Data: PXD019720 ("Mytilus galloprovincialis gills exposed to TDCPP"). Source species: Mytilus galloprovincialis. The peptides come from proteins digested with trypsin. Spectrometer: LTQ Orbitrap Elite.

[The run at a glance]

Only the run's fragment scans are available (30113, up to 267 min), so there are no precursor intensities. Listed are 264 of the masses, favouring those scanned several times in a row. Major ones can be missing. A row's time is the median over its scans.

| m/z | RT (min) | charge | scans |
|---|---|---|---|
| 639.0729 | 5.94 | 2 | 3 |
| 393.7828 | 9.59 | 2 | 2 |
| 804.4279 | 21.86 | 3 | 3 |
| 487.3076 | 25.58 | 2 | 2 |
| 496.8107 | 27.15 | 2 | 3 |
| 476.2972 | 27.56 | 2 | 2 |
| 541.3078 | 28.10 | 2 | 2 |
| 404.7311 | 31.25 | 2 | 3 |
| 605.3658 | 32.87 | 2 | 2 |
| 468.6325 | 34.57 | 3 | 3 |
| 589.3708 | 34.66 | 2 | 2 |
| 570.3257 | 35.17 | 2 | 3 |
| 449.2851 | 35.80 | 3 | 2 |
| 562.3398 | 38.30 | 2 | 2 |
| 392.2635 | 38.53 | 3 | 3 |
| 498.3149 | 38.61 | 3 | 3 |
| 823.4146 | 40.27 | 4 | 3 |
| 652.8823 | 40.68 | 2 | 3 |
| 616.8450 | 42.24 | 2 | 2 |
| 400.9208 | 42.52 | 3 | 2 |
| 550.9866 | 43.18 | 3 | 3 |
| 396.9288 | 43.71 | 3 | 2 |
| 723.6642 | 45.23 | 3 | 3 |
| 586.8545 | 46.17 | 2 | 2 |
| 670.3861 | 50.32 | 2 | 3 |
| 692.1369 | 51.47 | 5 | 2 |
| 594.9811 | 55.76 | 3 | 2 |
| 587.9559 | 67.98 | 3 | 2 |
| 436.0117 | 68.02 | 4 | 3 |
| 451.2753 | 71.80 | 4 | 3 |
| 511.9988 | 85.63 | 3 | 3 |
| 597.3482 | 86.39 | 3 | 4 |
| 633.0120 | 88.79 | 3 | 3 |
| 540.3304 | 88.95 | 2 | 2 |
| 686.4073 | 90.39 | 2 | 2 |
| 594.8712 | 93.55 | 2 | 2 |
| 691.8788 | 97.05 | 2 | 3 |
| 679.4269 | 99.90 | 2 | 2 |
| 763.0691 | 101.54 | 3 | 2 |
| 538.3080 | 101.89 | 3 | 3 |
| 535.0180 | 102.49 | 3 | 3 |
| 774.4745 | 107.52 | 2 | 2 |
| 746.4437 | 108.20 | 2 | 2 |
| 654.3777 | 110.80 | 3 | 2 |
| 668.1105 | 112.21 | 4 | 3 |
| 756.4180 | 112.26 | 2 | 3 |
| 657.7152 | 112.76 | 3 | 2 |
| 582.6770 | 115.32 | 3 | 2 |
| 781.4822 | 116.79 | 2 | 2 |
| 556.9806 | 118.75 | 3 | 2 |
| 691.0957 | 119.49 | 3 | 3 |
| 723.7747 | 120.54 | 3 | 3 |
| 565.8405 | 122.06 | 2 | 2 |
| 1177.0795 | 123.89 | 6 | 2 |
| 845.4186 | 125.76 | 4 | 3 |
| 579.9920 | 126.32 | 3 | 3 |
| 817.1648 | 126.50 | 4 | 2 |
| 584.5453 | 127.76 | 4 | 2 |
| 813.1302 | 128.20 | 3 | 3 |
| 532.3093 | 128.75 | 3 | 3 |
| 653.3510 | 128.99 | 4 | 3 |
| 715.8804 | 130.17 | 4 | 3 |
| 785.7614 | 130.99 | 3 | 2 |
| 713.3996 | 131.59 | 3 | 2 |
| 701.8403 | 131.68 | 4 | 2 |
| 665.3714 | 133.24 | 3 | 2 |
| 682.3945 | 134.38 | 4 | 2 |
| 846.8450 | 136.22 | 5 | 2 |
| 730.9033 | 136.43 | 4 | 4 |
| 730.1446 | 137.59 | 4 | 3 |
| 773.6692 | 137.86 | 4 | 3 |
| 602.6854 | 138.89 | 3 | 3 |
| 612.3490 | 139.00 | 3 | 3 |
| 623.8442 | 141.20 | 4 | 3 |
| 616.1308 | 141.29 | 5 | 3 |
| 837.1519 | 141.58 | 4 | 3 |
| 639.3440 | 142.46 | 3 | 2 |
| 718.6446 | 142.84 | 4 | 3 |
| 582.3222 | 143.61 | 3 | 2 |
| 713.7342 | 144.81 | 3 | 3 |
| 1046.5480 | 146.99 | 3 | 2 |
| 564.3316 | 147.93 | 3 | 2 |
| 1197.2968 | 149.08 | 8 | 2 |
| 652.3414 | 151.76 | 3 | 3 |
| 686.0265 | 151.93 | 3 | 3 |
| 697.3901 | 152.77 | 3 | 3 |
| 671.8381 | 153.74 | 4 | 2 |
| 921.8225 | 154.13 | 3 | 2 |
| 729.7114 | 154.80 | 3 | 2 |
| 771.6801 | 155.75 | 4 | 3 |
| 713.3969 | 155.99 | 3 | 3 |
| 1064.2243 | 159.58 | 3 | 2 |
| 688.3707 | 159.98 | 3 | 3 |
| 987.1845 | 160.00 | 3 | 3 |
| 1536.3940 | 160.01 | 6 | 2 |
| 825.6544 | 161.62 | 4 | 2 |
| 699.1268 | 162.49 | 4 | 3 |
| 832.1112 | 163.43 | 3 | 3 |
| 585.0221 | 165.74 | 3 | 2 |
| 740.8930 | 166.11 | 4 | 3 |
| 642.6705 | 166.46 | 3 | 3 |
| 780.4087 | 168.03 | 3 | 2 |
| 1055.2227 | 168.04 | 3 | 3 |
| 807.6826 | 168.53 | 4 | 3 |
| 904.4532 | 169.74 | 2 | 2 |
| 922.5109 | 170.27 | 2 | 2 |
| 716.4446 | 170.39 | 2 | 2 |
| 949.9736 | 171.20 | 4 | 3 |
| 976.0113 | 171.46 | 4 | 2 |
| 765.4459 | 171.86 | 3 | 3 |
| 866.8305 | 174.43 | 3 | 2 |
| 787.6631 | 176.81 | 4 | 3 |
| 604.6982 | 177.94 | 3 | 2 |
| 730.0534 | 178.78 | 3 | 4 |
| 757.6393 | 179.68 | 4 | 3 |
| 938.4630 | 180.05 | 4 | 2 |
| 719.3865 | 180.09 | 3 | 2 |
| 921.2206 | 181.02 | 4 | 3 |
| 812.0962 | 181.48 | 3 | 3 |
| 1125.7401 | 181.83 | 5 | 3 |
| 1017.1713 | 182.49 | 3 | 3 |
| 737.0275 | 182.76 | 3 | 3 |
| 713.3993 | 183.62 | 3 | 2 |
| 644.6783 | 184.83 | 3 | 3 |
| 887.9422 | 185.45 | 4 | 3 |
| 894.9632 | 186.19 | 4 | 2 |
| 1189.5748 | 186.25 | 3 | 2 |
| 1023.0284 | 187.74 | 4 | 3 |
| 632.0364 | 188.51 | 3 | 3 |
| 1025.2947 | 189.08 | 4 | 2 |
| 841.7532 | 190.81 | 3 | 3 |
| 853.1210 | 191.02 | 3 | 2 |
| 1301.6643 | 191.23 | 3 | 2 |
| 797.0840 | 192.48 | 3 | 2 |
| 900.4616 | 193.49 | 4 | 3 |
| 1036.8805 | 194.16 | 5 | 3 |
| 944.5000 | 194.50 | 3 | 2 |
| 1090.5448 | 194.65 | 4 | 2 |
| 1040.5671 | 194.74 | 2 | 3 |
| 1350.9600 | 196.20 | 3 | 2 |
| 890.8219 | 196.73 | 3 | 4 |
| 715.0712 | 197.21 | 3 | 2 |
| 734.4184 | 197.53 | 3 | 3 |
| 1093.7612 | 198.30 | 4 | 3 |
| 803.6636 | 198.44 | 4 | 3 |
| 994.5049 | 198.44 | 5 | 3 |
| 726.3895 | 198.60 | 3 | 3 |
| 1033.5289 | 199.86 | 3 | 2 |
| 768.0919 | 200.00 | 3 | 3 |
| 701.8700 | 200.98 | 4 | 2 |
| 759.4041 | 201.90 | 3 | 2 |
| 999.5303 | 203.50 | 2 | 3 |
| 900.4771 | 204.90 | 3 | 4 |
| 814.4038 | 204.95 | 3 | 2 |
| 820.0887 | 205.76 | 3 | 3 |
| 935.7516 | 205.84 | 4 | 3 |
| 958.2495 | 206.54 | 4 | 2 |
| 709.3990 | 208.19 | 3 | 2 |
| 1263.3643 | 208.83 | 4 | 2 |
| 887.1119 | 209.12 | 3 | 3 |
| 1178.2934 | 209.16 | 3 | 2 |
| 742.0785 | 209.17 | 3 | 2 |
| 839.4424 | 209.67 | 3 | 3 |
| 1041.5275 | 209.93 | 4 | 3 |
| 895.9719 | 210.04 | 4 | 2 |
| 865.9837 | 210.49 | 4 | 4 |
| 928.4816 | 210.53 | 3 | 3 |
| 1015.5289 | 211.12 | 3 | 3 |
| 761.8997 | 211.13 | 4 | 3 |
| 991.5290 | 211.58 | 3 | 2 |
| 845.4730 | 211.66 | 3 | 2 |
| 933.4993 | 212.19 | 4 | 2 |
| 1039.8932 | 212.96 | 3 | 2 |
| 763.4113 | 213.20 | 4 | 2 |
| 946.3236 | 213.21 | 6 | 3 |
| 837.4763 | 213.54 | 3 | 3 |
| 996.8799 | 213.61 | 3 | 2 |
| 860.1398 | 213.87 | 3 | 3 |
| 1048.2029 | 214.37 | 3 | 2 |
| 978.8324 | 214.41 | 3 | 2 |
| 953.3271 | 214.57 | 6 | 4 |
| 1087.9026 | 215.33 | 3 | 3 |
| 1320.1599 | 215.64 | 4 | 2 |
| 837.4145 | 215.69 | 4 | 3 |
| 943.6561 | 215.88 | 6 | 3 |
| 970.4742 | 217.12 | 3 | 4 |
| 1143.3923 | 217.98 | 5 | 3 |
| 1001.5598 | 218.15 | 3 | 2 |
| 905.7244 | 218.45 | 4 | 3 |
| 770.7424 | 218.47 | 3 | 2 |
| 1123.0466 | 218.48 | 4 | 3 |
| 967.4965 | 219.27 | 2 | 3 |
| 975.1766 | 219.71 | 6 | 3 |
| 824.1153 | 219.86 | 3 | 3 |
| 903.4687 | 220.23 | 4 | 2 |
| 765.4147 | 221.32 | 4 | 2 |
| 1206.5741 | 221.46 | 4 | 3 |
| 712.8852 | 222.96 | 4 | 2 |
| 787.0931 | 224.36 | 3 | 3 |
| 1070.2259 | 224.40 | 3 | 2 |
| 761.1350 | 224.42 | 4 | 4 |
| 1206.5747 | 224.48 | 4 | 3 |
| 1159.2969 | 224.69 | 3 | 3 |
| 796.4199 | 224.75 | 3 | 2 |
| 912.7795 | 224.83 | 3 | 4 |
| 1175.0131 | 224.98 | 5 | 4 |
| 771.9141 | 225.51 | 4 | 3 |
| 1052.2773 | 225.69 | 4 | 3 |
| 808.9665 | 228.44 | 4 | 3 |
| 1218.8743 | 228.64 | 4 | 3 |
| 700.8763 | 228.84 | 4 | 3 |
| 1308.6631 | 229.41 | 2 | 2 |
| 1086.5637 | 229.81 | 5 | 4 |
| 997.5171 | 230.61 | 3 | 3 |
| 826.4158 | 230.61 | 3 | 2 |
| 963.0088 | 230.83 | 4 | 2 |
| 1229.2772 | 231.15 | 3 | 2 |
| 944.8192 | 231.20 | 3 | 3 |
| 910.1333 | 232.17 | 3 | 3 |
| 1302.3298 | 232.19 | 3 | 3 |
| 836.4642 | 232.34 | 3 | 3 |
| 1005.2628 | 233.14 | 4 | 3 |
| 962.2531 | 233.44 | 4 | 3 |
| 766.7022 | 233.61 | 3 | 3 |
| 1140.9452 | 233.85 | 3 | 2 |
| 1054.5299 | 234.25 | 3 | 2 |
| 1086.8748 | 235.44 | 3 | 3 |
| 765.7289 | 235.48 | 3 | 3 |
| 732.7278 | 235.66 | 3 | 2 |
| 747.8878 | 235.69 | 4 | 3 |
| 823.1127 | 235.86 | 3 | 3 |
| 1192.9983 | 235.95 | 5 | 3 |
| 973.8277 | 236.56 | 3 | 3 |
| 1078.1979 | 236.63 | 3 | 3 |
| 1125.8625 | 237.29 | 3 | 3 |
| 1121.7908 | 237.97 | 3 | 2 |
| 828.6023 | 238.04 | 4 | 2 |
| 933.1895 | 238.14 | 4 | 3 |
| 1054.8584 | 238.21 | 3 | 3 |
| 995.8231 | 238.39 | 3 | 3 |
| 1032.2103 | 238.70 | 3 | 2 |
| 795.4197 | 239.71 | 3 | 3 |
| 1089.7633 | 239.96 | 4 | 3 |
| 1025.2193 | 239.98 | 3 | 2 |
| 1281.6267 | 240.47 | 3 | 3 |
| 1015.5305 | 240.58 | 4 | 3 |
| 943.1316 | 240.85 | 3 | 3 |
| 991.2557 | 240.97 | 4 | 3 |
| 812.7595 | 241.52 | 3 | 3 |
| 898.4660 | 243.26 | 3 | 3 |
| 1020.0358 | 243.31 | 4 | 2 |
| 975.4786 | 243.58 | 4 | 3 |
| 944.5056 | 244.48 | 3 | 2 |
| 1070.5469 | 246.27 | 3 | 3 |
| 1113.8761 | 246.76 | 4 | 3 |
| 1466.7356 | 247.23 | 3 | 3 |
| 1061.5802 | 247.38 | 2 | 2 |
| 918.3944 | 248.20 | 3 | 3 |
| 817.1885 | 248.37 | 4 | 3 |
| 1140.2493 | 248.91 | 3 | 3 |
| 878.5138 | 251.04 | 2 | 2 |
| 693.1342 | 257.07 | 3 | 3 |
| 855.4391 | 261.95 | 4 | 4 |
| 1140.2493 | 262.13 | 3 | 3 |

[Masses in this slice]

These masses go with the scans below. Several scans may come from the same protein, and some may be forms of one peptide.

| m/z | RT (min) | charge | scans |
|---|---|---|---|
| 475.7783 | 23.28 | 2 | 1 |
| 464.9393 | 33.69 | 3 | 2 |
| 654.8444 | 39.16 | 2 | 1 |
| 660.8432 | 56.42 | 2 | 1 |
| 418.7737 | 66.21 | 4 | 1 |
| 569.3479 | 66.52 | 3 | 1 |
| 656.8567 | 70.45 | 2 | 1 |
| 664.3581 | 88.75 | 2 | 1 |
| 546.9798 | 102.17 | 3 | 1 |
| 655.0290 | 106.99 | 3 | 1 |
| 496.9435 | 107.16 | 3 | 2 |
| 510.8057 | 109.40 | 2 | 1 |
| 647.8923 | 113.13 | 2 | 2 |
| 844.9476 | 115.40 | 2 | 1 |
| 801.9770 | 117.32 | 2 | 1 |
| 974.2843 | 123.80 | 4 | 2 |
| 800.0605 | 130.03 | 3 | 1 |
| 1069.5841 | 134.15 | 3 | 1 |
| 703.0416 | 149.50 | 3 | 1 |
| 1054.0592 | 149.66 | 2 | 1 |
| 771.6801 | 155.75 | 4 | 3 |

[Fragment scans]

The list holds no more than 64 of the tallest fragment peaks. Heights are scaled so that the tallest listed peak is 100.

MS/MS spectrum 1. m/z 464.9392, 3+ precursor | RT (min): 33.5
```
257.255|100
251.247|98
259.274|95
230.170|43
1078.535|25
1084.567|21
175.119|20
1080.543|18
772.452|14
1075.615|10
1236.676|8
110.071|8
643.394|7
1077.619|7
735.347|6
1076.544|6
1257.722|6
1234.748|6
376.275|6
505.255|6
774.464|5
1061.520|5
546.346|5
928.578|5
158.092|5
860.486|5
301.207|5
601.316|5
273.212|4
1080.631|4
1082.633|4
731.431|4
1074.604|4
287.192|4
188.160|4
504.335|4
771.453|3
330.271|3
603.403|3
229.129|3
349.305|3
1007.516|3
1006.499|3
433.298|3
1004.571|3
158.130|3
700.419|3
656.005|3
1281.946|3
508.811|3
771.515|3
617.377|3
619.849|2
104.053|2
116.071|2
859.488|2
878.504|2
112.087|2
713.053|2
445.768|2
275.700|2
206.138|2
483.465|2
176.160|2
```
Hits: {"[TMT6plex]-AK[TMT6plex]TEQMAR": "80%"}
Source protein: Mitochondria-eating protein C-terminal domain-containing protein (MGAL_10B076470, A0A8B6D420), if the peptide is right
Peak assignments:
175.119 y(1)
505.255 y(4)
735.347 y(6)
301.207 b(1)
508.811 b(5)^2
158.092 y(1)-NH3
229.129 y(2)-NH3
273.212 a(1)
104.053 imm. M
112.087 imm. R-NH3
230.170 whole tag

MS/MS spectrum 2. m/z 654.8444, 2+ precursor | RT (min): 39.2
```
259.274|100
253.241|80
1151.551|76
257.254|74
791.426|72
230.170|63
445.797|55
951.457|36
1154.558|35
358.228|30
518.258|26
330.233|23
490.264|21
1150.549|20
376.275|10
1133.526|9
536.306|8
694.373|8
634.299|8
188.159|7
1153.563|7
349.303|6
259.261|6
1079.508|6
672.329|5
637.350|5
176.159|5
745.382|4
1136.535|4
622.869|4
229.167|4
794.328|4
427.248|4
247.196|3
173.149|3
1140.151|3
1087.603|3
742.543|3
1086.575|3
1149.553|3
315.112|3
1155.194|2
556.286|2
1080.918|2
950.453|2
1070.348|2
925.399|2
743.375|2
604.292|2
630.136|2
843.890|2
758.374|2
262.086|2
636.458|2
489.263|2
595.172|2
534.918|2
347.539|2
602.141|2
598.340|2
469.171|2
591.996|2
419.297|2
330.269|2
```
Hits: {"[TMT6plex]-QC[Carbamidomethyl]PGTC[Carbamidomethyl]K[TMT6plex]": "99%"}
Source protein: Uncharacterized protein (MGAL_10B030373, A0A8B6DR16)
Peak assignments:
376.275 y(1)
536.306 y(2)
637.350 y(3)
694.373 y(4)
791.426 y(5)
951.457 y(6)
358.228 b(1)
518.258 b(2)
672.329 b(4)
330.233 a(1)
490.264 a(2)
315.112 internal C[Carbamidomethyl]PG
230.170 whole tag

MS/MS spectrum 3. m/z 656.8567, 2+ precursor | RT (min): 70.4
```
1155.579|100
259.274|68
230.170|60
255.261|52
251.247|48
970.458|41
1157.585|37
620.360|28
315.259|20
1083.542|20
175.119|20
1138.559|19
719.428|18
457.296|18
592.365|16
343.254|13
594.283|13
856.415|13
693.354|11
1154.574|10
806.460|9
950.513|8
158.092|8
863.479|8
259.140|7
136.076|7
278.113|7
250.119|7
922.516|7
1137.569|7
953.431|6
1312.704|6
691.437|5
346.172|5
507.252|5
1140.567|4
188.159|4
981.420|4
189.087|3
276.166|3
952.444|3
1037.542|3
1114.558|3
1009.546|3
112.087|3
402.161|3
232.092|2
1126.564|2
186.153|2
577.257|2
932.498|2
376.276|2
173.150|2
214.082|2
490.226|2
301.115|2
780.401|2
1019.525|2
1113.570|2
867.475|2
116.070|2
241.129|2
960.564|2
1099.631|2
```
Hits: {"[TMT6plex]-INYVSGSSTR": "99%"}
Source protein: VWFA domain-containing protein (MGAL_10B003084, A0A8B6ELM7)
Peak assignments:
175.119 y(1)
276.166 y(2)
507.252 y(5)
594.283 y(6)
693.354 y(7)
856.415 y(8)
970.458 y(9)
343.254 b(1)
457.296 b(2)
620.360 b(3)
719.428 b(4)
806.460 b(5)
863.479 b(6)
950.513 b(7)
1037.542 b(8)
158.092 y(1)-NH3
259.140 y(2)-NH3
346.172 y(3)-NH3
490.226 y(5)-NH3
577.257 y(6)-NH3
952.444 y(9)-H2O
953.431 y(9)-NH3
932.498 b(7)-H2O
315.259 a(1)
592.365 a(3)
691.437 a(4)
922.516 a(7)
1009.546 a(8)
1312.704 p
214.082 internal SGS-H2O
232.092 internal SGS
112.087 imm. R-NH3
136.076 imm. Y
230.170 whole tag

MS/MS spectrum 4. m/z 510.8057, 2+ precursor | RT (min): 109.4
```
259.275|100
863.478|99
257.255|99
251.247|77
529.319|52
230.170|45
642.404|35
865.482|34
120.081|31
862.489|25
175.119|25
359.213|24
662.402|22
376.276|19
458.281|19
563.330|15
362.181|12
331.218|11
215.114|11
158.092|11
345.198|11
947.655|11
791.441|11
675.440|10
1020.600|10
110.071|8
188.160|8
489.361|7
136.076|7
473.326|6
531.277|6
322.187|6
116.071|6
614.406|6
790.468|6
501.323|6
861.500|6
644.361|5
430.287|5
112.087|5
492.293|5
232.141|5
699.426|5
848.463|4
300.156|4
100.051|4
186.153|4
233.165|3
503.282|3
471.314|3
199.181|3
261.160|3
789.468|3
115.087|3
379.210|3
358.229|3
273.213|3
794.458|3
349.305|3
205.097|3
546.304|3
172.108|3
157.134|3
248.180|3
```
Hits: {"[TMT6plex]-EVALFGR": "99%"}
Source protein: VWFA domain-containing protein (MGAL_10B015620, A0A8B6D4Z7)
Peak assignments:
175.119 y(1)
232.141 y(2)
379.210 y(3)
492.293 y(4)
563.330 y(5)
662.402 y(6)
359.213 b(1)
458.281 b(2)
529.319 b(3)
642.404 b(4)
789.468 b(5)
158.092 y(1)-NH3
215.114 y(2)-NH3
362.181 y(3)-NH3
546.304 y(5)-NH3
331.218 a(1)
430.287 a(2)
501.323 a(3)
614.406 a(4)
1020.600 p
112.087 imm. R-NH3
120.081 imm. F
230.170 whole tag

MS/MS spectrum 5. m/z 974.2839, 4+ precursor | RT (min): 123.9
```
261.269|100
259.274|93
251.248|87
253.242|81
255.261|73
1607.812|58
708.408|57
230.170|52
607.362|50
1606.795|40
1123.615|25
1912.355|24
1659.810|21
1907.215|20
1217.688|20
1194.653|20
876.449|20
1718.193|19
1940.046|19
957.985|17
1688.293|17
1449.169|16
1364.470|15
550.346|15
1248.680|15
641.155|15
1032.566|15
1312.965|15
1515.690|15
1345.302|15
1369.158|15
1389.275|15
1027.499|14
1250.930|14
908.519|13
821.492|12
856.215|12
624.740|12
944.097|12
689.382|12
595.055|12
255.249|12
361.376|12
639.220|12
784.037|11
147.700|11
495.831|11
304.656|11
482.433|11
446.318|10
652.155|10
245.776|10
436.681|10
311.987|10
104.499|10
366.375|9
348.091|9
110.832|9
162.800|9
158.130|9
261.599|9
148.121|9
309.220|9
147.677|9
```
Hits: {"[TMT6plex]-QDSK[TMT6plex]DLEIITTNNK[TMT6plex]PGEEATNSLTGSSK[TMT6plex]": "90%"}
Source protein: Uncharacterized protein (MGAL_10B030373, A0A8B6DR16)
Peak assignments:
550.346 y(3)
607.362 y(4)
708.408 y(5)
821.492 y(6)
908.519 y(7)
1123.615 y(9)
1194.653 y(10)
1606.795 y(14)
856.215 y(26)^4
1032.566 b(5)
230.170 whole tag
1607.812 y(14) iso1

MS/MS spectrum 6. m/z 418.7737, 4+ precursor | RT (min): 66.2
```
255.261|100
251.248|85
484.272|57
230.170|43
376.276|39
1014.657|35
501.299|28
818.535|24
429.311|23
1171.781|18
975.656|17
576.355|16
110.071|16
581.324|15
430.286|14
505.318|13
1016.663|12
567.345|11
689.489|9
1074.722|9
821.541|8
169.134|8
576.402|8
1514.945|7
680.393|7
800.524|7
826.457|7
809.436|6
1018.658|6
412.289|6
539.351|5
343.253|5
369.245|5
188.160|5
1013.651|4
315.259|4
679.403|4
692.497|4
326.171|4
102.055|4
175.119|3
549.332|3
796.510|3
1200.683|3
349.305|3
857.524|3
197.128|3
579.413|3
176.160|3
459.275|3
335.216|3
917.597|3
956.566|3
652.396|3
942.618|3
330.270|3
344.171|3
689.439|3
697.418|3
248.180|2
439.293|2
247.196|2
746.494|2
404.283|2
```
Hits: {"[TMT6plex]-RDPVELK[TMT6plex]K[TMT6plex]": "99%"}
Source protein: VWFA domain-containing protein (MGAL_10B003084, A0A8B6ELM7)
Peak assignments:
376.276 y(1)
975.656 y(4)
1074.722 y(5)
1171.781 y(6)
501.299 b(2)
697.418 b(4)
826.457 b(5)
484.272 b(2)-NH3
581.324 b(3)-NH3
679.403 b(4)-H2O
680.393 b(4)-NH3
809.436 b(5)-NH3
326.171 internal PVE
796.510 internal PVELK[TMT6plex]
102.055 imm. E
230.170 whole tag

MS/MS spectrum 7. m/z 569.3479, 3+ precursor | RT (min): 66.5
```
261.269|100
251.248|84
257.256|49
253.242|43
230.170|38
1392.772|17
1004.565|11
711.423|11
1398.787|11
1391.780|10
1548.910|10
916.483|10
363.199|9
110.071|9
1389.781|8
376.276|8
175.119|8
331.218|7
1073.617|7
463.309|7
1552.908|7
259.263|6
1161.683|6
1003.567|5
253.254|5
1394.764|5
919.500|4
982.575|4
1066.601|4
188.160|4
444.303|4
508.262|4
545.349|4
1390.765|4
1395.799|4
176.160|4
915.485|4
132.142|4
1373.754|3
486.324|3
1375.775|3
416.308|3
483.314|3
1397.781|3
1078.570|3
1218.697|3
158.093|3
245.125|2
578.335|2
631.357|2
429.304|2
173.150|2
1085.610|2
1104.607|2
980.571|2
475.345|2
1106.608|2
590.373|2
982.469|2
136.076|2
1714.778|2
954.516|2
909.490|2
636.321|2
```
Hits: {"[TMT6plex]-TITPEK[TMT6plex]DSK[TMT6plex]": "80%"}
Source protein: Heat shock 70 kDa protein 12A (MGAL_10B039141, A0A8B6FMN8), if the peptide is right
Peak assignments:
376.276 y(1)
463.309 y(2)
578.335 y(3)
1161.683 y(6)
331.218 b(1)
444.303 b(2)
545.349 b(3)
416.308 a(2)
230.170 whole tag

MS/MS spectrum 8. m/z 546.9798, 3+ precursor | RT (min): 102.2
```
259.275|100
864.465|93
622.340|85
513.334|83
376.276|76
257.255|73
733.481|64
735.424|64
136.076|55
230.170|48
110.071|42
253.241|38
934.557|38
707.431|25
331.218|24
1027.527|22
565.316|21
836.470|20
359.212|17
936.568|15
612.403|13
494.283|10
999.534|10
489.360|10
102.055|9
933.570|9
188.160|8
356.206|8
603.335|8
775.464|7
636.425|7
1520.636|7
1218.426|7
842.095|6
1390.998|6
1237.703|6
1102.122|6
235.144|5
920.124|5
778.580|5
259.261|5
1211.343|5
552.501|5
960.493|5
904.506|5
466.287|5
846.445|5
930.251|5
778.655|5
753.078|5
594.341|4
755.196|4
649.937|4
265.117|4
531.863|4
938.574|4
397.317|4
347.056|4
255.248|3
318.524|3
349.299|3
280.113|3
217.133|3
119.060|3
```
Hits: {"[TMT6plex]-TYAGLEYVHK[TMT6plex]": "99%"}
Source protein: VWFA domain-containing protein (MGAL_10B003084, A0A8B6ELM7)
Peak assignments:
376.276 y(1)
513.334 y(2)
612.403 y(3)
775.464 y(4)
904.506 y(5)
331.218 b(1)
494.283 b(2)
565.316 b(3)
622.340 b(4)
735.424 b(5)
864.465 b(6)
1027.527 b(7)
466.287 a(2)
594.341 a(4)
707.431 a(5)
836.470 a(6)
999.534 a(7)
102.055 imm. E
110.071 imm. H
136.076 imm. Y
230.170 whole tag

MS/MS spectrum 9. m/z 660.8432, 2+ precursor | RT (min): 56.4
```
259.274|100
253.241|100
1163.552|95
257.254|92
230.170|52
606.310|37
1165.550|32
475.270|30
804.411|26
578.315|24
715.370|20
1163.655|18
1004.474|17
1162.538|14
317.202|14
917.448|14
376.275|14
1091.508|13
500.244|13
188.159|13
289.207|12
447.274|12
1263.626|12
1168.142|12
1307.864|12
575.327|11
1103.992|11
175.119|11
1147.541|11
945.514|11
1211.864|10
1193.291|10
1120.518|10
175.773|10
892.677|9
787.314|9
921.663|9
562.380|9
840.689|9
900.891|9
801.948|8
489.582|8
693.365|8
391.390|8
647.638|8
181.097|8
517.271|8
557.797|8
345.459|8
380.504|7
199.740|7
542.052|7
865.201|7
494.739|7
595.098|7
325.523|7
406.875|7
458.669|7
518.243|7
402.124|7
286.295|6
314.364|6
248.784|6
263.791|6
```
Hits: {"[TMT6plex]-SSAMPTPSTGR": "99%"}
Source protein: Uncharacterized protein (MGAL_10B041089, A0A8B6EN31)
Peak assignments:
175.119 y(1)
517.271 y(5)
715.370 y(7)
917.448 y(9)
1004.474 y(10)
317.202 b(1)
475.270 b(3)
606.310 b(4)
804.411 b(6)
500.244 y(5)-NH3
289.207 a(1)
447.274 a(3)
578.315 a(4)
230.170 whole tag

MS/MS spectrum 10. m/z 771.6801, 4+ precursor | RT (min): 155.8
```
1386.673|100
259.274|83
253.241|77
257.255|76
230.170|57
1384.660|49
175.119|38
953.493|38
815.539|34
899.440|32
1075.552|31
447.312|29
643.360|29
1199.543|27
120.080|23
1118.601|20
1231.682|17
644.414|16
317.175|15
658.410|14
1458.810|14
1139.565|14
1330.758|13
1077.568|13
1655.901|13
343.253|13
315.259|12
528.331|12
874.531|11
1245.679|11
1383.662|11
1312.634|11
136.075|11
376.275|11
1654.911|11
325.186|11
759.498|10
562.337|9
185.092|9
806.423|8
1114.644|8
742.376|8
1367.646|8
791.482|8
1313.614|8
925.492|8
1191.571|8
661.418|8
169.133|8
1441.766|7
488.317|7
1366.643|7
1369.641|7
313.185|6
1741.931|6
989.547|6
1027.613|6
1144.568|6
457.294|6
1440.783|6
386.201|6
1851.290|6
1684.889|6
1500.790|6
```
Hits: {"[TMT6plex]-K[TMT6plex]LDPDSMPSPVQVIEDDK[TMT6plex]LNR": "98%"}
Source protein: Protein transport protein SEC24 (MGAL_10B011576, A0A8B6CK18)
Peak assignments:
175.119 y(1)
759.498 y(4)
874.531 y(5)
989.547 y(6)
1118.601 y(7)
1231.682 y(8)
1330.758 y(9)
1458.810 y(10)
1654.911 y(12)
1741.931 y(13)
815.539 b(3)
1027.613 b(5)
1114.644 b(6)
1245.679 b(7)
1440.783 y(10)-H2O
1441.766 y(10)-NH3
1077.568 y(17)-H2O^2
230.170 whole tag
1655.901 y(12) iso1

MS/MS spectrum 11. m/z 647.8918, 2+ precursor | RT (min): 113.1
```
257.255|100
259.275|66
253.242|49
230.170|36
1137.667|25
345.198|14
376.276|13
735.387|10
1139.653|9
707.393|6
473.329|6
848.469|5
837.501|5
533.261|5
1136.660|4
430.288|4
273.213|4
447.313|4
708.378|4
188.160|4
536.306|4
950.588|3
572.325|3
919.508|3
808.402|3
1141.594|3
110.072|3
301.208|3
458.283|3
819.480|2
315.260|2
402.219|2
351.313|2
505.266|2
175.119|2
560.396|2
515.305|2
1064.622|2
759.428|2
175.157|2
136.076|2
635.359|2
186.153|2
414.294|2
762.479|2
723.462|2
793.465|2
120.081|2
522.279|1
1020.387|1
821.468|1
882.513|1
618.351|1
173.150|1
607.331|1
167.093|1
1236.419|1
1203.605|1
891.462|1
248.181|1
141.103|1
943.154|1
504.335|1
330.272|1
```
Hits: {"[TMT6plex]-DIGGYIAK[TMT6plex]": "99%"}
Source protein: Uncharacterized protein (MGAL_10B044437, A0A8B6HBR4)
Peak assignments:
376.276 y(1)
447.313 y(2)
560.396 y(3)
723.462 y(4)
837.501 y(6)
950.588 y(7)
345.198 b(1)
458.283 b(2)
515.305 b(3)
572.325 b(4)
735.387 b(5)
848.469 b(6)
919.508 b(7)
430.288 a(2)
707.393 a(5)
136.076 imm. Y
230.170 whole tag

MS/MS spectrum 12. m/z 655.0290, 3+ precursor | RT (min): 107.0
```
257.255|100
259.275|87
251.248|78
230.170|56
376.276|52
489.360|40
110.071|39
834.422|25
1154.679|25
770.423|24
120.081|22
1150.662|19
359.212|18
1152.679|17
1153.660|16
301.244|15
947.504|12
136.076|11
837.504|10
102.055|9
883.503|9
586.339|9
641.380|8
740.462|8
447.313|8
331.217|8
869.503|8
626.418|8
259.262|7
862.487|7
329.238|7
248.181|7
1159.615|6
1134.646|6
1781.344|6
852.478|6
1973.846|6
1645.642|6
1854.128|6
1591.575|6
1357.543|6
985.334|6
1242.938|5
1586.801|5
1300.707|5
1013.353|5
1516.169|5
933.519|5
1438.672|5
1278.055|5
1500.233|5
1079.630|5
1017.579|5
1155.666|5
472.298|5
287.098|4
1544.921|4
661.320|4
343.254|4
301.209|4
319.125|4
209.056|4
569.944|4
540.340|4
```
Hits: {"[TMT6plex]-VM[Oxidation]QTEIFENHIK[TMT6plex]": "99%"}
Source protein: Mitochondria-eating protein C-terminal domain-containing protein (MGAL_10B076470, A0A8B6D420)
Peak assignments:
376.276 y(1)
489.360 y(2)
626.418 y(3)
740.462 y(4)
869.503 y(5)
329.238 b(1)
834.422 b(5)
947.504 b(6)
852.478 y(5)-NH3
641.380 b(4)-CH4SO
770.423 b(5)-CH4SO
883.503 b(6)-CH4SO
1159.615 b(8)-CH4SO
301.244 a(1)
102.055 imm. E
110.071 imm. H
120.081 imm. F
230.170 whole tag

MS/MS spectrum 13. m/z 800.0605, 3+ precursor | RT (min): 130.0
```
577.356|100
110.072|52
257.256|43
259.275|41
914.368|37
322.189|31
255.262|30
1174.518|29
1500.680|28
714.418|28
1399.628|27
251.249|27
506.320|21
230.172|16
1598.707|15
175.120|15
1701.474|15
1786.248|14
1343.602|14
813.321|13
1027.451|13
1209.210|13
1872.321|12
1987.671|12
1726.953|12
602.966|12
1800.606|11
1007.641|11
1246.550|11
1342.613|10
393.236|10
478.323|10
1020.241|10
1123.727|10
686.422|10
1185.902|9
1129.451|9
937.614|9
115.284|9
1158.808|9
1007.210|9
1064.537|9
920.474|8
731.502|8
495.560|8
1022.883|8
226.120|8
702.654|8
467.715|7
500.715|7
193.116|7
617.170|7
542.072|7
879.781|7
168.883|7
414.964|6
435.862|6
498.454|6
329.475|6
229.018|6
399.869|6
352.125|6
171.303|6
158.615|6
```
Hits: {"[TMT6plex]-YIAHSPTGPAFITC[Carbamidomethyl]SEDFR": "99%"}
Source protein: Cleavage stimulation factor 50 kDa subunit (MGAL_10B050258, A0A8B6HE67)
Peak assignments:
175.120 y(1)
322.189 y(2)
813.321 y(6)
914.368 y(7)
1027.451 y(8)
1174.518 y(9)
1342.613 y(11)
1399.628 y(12)
1500.680 y(13)
393.236 b(1)
506.320 b(2)
577.356 b(3)
714.418 b(4)
478.323 a(2)
686.422 a(4)
226.120 internal GPA
110.072 imm. H
230.172 whole tag

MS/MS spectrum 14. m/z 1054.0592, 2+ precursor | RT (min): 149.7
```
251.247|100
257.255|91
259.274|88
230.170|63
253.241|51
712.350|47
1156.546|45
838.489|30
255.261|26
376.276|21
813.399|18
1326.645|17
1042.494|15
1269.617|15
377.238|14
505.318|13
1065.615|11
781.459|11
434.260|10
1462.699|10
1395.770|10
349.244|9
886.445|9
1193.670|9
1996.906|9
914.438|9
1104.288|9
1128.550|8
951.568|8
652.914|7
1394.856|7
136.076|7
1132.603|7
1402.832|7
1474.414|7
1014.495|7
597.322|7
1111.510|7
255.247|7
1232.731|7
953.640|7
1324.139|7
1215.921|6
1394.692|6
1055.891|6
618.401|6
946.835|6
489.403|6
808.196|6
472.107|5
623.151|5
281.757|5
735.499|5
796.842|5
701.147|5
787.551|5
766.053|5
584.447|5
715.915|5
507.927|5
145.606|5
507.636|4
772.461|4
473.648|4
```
Hits: {"[TMT6plex]-FGYDTTQNIGYIEK[TMT6plex]": "99%"}
Source protein: Uncharacterized protein (MGAL_10B030373, A0A8B6DR16)
Peak assignments:
376.276 y(1)
505.318 y(2)
618.401 y(3)
781.459 y(4)
838.489 y(5)
951.568 y(6)
1065.615 y(7)
1193.670 y(8)
1395.770 y(10)
377.238 b(1)
434.260 b(2)
597.322 b(3)
712.350 b(4)
813.399 b(5)
914.438 b(6)
1042.494 b(7)
1156.546 b(8)
1269.617 b(9)
1326.645 b(10)
349.244 a(1)
886.445 a(6)
1128.550 a(8)
136.076 imm. Y
230.170 whole tag

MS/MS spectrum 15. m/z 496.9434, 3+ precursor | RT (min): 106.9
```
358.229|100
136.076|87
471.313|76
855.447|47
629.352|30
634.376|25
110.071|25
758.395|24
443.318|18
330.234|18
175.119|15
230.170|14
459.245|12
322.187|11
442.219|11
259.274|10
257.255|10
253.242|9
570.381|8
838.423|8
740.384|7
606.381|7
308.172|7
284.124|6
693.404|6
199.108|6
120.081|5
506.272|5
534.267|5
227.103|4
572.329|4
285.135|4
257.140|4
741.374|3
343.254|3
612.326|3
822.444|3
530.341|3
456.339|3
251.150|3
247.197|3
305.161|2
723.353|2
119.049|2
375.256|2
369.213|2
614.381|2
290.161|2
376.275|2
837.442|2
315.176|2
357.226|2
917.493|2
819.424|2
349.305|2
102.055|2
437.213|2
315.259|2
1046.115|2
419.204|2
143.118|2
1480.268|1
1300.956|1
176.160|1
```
Hits: {"[TMT6plex]-QIYPEGLHFR": "99%"}
Source protein: Prohibitin (MGAL_10B003470, A0A8B6BJW5)
Peak assignments:
175.119 y(1)
322.187 y(2)
459.245 y(3)
572.329 y(4)
629.352 y(5)
315.176 y(5)^2
758.395 y(6)
855.447 y(7)
358.229 b(1)
471.313 b(2)
634.376 b(3)
917.493 b(6)
305.161 y(2)-NH3
442.219 y(3)-NH3
612.326 y(5)-NH3
740.384 y(6)-H2O
741.374 y(6)-NH3
837.442 y(7)-H2O
838.423 y(7)-NH3
330.234 a(1)
443.318 a(2)
606.381 a(3)
199.108 internal PE-CO
227.103 internal PE
251.150 internal LH
257.140 internal HF-CO
284.124 internal PEG
285.135 internal HF
308.172 internal GLH
437.213 internal EGLH
534.267 internal PEGLH
102.055 imm. E
110.071 imm. H
120.081 imm. F
136.076 imm. Y
230.170 whole tag

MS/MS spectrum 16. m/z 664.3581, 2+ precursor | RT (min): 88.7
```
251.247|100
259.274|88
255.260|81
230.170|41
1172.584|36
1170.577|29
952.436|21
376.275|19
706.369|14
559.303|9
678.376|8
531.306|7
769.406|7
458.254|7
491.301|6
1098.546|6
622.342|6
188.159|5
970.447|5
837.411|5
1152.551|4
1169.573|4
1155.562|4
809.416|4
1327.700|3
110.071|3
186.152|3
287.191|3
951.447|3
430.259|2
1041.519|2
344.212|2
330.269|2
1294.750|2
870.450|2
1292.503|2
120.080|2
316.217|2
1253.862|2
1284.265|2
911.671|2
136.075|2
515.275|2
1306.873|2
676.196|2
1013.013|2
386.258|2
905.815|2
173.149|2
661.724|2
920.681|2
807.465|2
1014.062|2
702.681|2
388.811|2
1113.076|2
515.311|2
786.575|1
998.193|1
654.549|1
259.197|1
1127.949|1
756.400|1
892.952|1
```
Hits: {"[TMT6plex]-GGNTFMDK[TMT6plex]": "99%"}
Source protein: a variant or close relative of VWFA domain-containing protein (MGAL_10B003084, A0A8B6ELM7)
Peak assignments:
376.275 y(1)
491.301 y(2)
622.342 y(3)
769.406 y(4)
870.450 y(5)
1041.519 y(7)
287.191 b(1)
344.212 b(2)
458.254 b(3)
559.303 b(4)
706.369 b(5)
837.411 b(6)
952.436 b(7)
259.197 a(1)
316.217 a(2)
430.259 a(3)
531.306 a(4)
678.376 a(5)
809.416 a(6)
1327.700 p
120.080 imm. F
230.170 whole tag

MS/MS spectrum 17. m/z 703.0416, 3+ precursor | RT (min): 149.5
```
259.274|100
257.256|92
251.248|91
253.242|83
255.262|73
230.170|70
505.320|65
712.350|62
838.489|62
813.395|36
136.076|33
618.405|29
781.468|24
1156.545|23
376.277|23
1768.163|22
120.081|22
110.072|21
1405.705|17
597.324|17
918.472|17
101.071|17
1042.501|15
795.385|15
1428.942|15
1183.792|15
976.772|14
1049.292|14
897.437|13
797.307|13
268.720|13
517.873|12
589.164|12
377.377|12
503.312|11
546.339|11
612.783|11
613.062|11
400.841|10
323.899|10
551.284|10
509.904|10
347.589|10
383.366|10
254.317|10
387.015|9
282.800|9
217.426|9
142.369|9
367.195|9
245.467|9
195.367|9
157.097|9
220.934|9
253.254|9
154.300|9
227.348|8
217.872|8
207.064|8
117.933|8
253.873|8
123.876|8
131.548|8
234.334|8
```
Same neutral mass as scan 14, in a different charge state and at about the same time. The peaks in common include scan 14's b(5), b(7), b(8), y(1), y(2), y(3), y(4) and y(5).
Hits: {"[TMT6plex]-FGYDTTQNIGYIEK[TMT6plex]": "99%"}
Source protein: Uncharacterized protein (MGAL_10B030373, A0A8B6DR16)
Peak assignments:
376.277 y(1)
505.320 y(2)
618.405 y(3)
781.468 y(4)
838.489 y(5)
597.324 b(3)
712.350 b(4)
813.395 b(5)
1042.501 b(7)
1156.545 b(8)
795.385 b(5)-H2O
101.071 imm. Q
120.081 imm. F
136.076 imm. Y
230.170 whole tag

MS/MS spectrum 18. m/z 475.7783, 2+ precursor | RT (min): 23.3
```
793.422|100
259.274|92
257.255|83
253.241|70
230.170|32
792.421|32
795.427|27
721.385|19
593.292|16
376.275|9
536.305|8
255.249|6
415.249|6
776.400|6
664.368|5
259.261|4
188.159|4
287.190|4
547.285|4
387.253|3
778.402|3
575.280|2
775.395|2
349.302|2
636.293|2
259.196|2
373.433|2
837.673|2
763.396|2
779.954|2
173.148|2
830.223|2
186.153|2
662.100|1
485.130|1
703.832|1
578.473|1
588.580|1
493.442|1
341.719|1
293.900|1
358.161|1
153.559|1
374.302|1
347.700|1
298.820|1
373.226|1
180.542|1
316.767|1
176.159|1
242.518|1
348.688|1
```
Hits: no confident match

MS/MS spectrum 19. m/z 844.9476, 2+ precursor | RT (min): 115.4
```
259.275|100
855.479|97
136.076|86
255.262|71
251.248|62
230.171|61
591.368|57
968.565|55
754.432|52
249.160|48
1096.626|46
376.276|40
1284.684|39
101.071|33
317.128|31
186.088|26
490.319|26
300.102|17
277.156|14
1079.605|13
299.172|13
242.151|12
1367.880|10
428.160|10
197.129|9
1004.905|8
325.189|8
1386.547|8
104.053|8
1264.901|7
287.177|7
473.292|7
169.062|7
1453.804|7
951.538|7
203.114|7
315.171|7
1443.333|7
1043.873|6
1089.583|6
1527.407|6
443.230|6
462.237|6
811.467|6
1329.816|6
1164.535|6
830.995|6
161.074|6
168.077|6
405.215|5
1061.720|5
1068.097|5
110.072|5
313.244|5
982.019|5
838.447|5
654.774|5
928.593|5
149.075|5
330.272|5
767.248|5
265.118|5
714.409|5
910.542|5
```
Hits: {"YLQGMQLTYTNK[TMT6plex]": "99%"}
Source protein: VWFA domain-containing protein (MGAL_10B003084, A0A8B6ELM7)
Peak assignments:
376.276 y(1)
490.319 y(2)
591.368 y(3)
754.432 y(4)
855.479 y(5)
968.565 y(6)
1096.626 y(7)
1284.684 y(9)
277.156 b(2)
405.215 b(3)
462.237 b(4)
473.292 y(2)-NH3
838.447 y(5)-NH3
951.538 y(6)-NH3
1079.605 y(7)-NH3
249.160 a(2)
186.088 internal QG
242.151 internal LQ
265.118 internal TY
299.172 internal LQG
317.128 internal QGM
101.071 imm. Q
104.053 imm. M
136.076 imm. Y
230.171 whole tag

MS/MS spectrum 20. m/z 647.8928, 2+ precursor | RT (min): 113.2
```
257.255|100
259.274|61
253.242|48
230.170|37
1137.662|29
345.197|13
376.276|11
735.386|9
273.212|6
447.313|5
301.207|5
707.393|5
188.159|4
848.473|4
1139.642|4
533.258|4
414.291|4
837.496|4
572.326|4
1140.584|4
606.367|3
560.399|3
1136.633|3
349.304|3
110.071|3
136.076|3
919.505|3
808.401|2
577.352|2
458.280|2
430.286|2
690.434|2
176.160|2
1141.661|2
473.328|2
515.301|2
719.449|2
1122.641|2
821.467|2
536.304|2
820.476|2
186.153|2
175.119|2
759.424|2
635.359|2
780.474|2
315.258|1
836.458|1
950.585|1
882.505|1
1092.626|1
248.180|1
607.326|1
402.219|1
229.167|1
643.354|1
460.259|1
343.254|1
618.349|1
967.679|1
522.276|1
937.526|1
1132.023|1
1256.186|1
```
Same precursor as scan 11 and at about the same time. The peaks in common include scan 11's b(5), b(6), b(7), y(1), y(2), y(3), y(6) and y(7).
Hits: {"[TMT6plex]-DIGGYIAK[TMT6plex]": "99%"}
Source protein: Uncharacterized protein (MGAL_10B044437, A0A8B6HBR4)
Peak assignments:
376.276 y(1)
447.313 y(2)
560.399 y(3)
780.474 y(5)
837.496 y(6)
950.585 y(7)
345.197 b(1)
458.280 b(2)
515.301 b(3)
572.326 b(4)
735.386 b(5)
848.473 b(6)
919.505 b(7)
820.476 y(6)-NH3
430.286 a(2)
707.393 a(5)
136.076 imm. Y
230.170 whole tag

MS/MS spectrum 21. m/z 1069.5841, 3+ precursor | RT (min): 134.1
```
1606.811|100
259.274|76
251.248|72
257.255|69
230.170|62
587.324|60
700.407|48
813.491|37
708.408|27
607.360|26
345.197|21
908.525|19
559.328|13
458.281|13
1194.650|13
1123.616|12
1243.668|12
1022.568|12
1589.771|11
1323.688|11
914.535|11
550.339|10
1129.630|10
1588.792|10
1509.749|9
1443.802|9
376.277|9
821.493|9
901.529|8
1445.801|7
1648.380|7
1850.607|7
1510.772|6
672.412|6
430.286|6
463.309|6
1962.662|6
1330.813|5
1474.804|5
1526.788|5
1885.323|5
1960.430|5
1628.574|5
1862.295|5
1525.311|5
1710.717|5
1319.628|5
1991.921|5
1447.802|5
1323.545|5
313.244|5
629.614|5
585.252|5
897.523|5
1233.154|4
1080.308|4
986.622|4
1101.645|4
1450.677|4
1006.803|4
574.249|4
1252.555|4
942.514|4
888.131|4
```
Compared with scan 5, the neutral mass is about 687.38 Da lighter. Recurring here: scan 5's y(3), y(4), y(5), y(6), y(7), y(9), y(10) and y(14). Shifted by that mass: that scan's b(5) to 345.197 (b(1) here).
Hits: {"[TMT6plex]-DLEIITTNNK[TMT6plex]PGEEATNSLTGSSK[TMT6plex]": "99%"}
Source protein: Uncharacterized protein (MGAL_10B030373, A0A8B6DR16)
Peak assignments:
376.277 y(1)
463.309 y(2)
550.339 y(3)
607.360 y(4)
708.408 y(5)
821.493 y(6)
908.525 y(7)
1022.568 y(8)
1123.616 y(9)
1194.650 y(10)
1323.688 y(11)
1509.749 y(13)
1606.811 y(14)
345.197 b(1)
458.281 b(2)
587.324 b(3)
700.407 b(4)
813.491 b(5)
914.535 b(6)
1129.630 b(8)
1243.668 b(9)
1588.792 y(14)-H2O
1589.771 y(14)-NH3
430.286 a(2)
559.328 a(3)
672.412 a(4)
585.252 internal PGEEAT
230.170 whole tag

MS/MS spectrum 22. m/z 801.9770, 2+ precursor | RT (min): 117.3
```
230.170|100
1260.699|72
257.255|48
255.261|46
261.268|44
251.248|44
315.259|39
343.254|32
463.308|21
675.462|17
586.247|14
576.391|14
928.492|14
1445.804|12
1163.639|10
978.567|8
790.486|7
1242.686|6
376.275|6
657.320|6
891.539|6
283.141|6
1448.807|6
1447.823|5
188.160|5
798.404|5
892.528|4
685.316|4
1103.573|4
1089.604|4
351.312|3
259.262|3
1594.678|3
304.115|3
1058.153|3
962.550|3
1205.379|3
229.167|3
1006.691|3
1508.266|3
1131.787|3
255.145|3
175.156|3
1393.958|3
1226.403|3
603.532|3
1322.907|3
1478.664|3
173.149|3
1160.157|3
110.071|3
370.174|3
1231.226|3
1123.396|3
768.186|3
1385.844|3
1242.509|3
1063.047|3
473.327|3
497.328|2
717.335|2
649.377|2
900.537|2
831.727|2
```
Hits: {"[TMT6plex]-IPGQSTDVLSK[TMT6plex]": "99%"}
Source protein: omega-amidase (MGAL_10B002914, A0A8B6EJM8)
Peak assignments:
376.275 y(1)
463.308 y(2)
576.391 y(3)
675.462 y(4)
790.486 y(5)
891.539 y(6)
978.567 y(7)
1163.639 y(9)
1260.699 y(10)
343.254 b(1)
497.328 b(3)
928.492 b(7)
1089.604 y(8)-NH3
1242.686 y(10)-H2O
315.259 a(1)
283.141 internal PGQ
304.115 internal STD
370.174 internal PGQS
586.247 internal PGQSTD
230.170 whole tag

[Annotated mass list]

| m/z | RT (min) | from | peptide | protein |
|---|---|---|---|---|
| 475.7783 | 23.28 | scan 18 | unlabelled | - |
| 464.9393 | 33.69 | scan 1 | [TMT6plex]-AK[TMT6plex]TEQMAR (uncertain) | Mitochondria-eating protein C-terminal domain-containing protein (A0A8B6D420), if the peptide is right |
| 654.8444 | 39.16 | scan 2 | [TMT6plex]-QC[Carbamidomethyl]PGTC[Carbamidomethyl]K[TMT6plex] | Uncharacterized protein (A0A8B6DR16) |
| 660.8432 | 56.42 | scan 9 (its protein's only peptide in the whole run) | [TMT6plex]-SSAMPTPSTGR | Uncharacterized protein (A0A8B6EN31) (rests on one peptide) |
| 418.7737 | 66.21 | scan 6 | [TMT6plex]-RDPVELK[TMT6plex]K[TMT6plex] | VWFA domain-containing protein (A0A8B6ELM7) |
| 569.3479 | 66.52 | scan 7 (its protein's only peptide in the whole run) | [TMT6plex]-TITPEK[TMT6plex]DSK[TMT6plex] (uncertain) | Heat shock 70 kDa protein 12A (A0A8B6FMN8), if the peptide is right (rests on one peptide) |
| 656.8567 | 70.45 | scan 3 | [TMT6plex]-INYVSGSSTR | VWFA domain-containing protein (A0A8B6ELM7) |
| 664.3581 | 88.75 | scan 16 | [TMT6plex]-GGNTFMDK[TMT6plex] | a variant or close relative of VWFA domain-containing protein (A0A8B6ELM7) |
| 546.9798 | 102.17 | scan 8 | [TMT6plex]-TYAGLEYVHK[TMT6plex] | VWFA domain-containing protein (A0A8B6ELM7) |
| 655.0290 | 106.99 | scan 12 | [TMT6plex]-VM[Oxidation]QTEIFENHIK[TMT6plex] | Mitochondria-eating protein C-terminal domain-containing protein (A0A8B6D420) |
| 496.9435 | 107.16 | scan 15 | [TMT6plex]-QIYPEGLHFR | Prohibitin (A0A8B6BJW5) |
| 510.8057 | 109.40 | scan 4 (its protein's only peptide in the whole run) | [TMT6plex]-EVALFGR | VWFA domain-containing protein (A0A8B6D4Z7) (rests on one peptide) |
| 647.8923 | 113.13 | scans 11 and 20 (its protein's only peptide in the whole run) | [TMT6plex]-DIGGYIAK[TMT6plex] | Uncharacterized protein (A0A8B6HBR4) (rests on one peptide) |
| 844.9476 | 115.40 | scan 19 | YLQGMQLTYTNK[TMT6plex] | VWFA domain-containing protein (A0A8B6ELM7) |
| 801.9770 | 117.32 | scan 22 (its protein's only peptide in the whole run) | [TMT6plex]-IPGQSTDVLSK[TMT6plex] | omega-amidase (A0A8B6EJM8) (rests on one peptide) |
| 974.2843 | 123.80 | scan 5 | [TMT6plex]-QDSK[TMT6plex]DLEIITTNNK[TMT6plex]PGEEATNSLTGSSK[TMT6plex] | Uncharacterized protein (A0A8B6DR16) |
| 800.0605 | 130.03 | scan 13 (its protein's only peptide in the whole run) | [TMT6plex]-YIAHSPTGPAFITC[Carbamidomethyl]SEDFR | Cleavage stimulation factor 50 kDa subunit (A0A8B6HE67) (rests on one peptide) |
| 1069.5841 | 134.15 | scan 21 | [TMT6plex]-DLEIITTNNK[TMT6plex]PGEEATNSLTGSSK[TMT6plex] | Uncharacterized protein (A0A8B6DR16) |
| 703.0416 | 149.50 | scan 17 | [TMT6plex]-FGYDTTQNIGYIEK[TMT6plex] | Uncharacterized protein (A0A8B6DR16) |
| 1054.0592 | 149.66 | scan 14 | [TMT6plex]-FGYDTTQNIGYIEK[TMT6plex] | Uncharacterized protein (A0A8B6DR16) |
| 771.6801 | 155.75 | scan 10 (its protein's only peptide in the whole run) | [TMT6plex]-K[TMT6plex]LDPDSMPSPVQVIEDDK[TMT6plex]LNR | Protein transport protein SEC24 (A0A8B6CK18) (rests on one peptide) |

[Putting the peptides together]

- Scans 2, 5, 14, 17 and 21: 4 peptides of Uncharacterized protein (MGAL_10B030373, A0A8B6DR16). These scans cover residues 1072-1099, 1303-1316 and 1482-1488 of its 2058 residues.
- Scans 3, 6, 8, 16 and 19: 5 peptides of VWFA domain-containing protein (MGAL_10B003084, A0A8B6ELM7) or of its close relatives.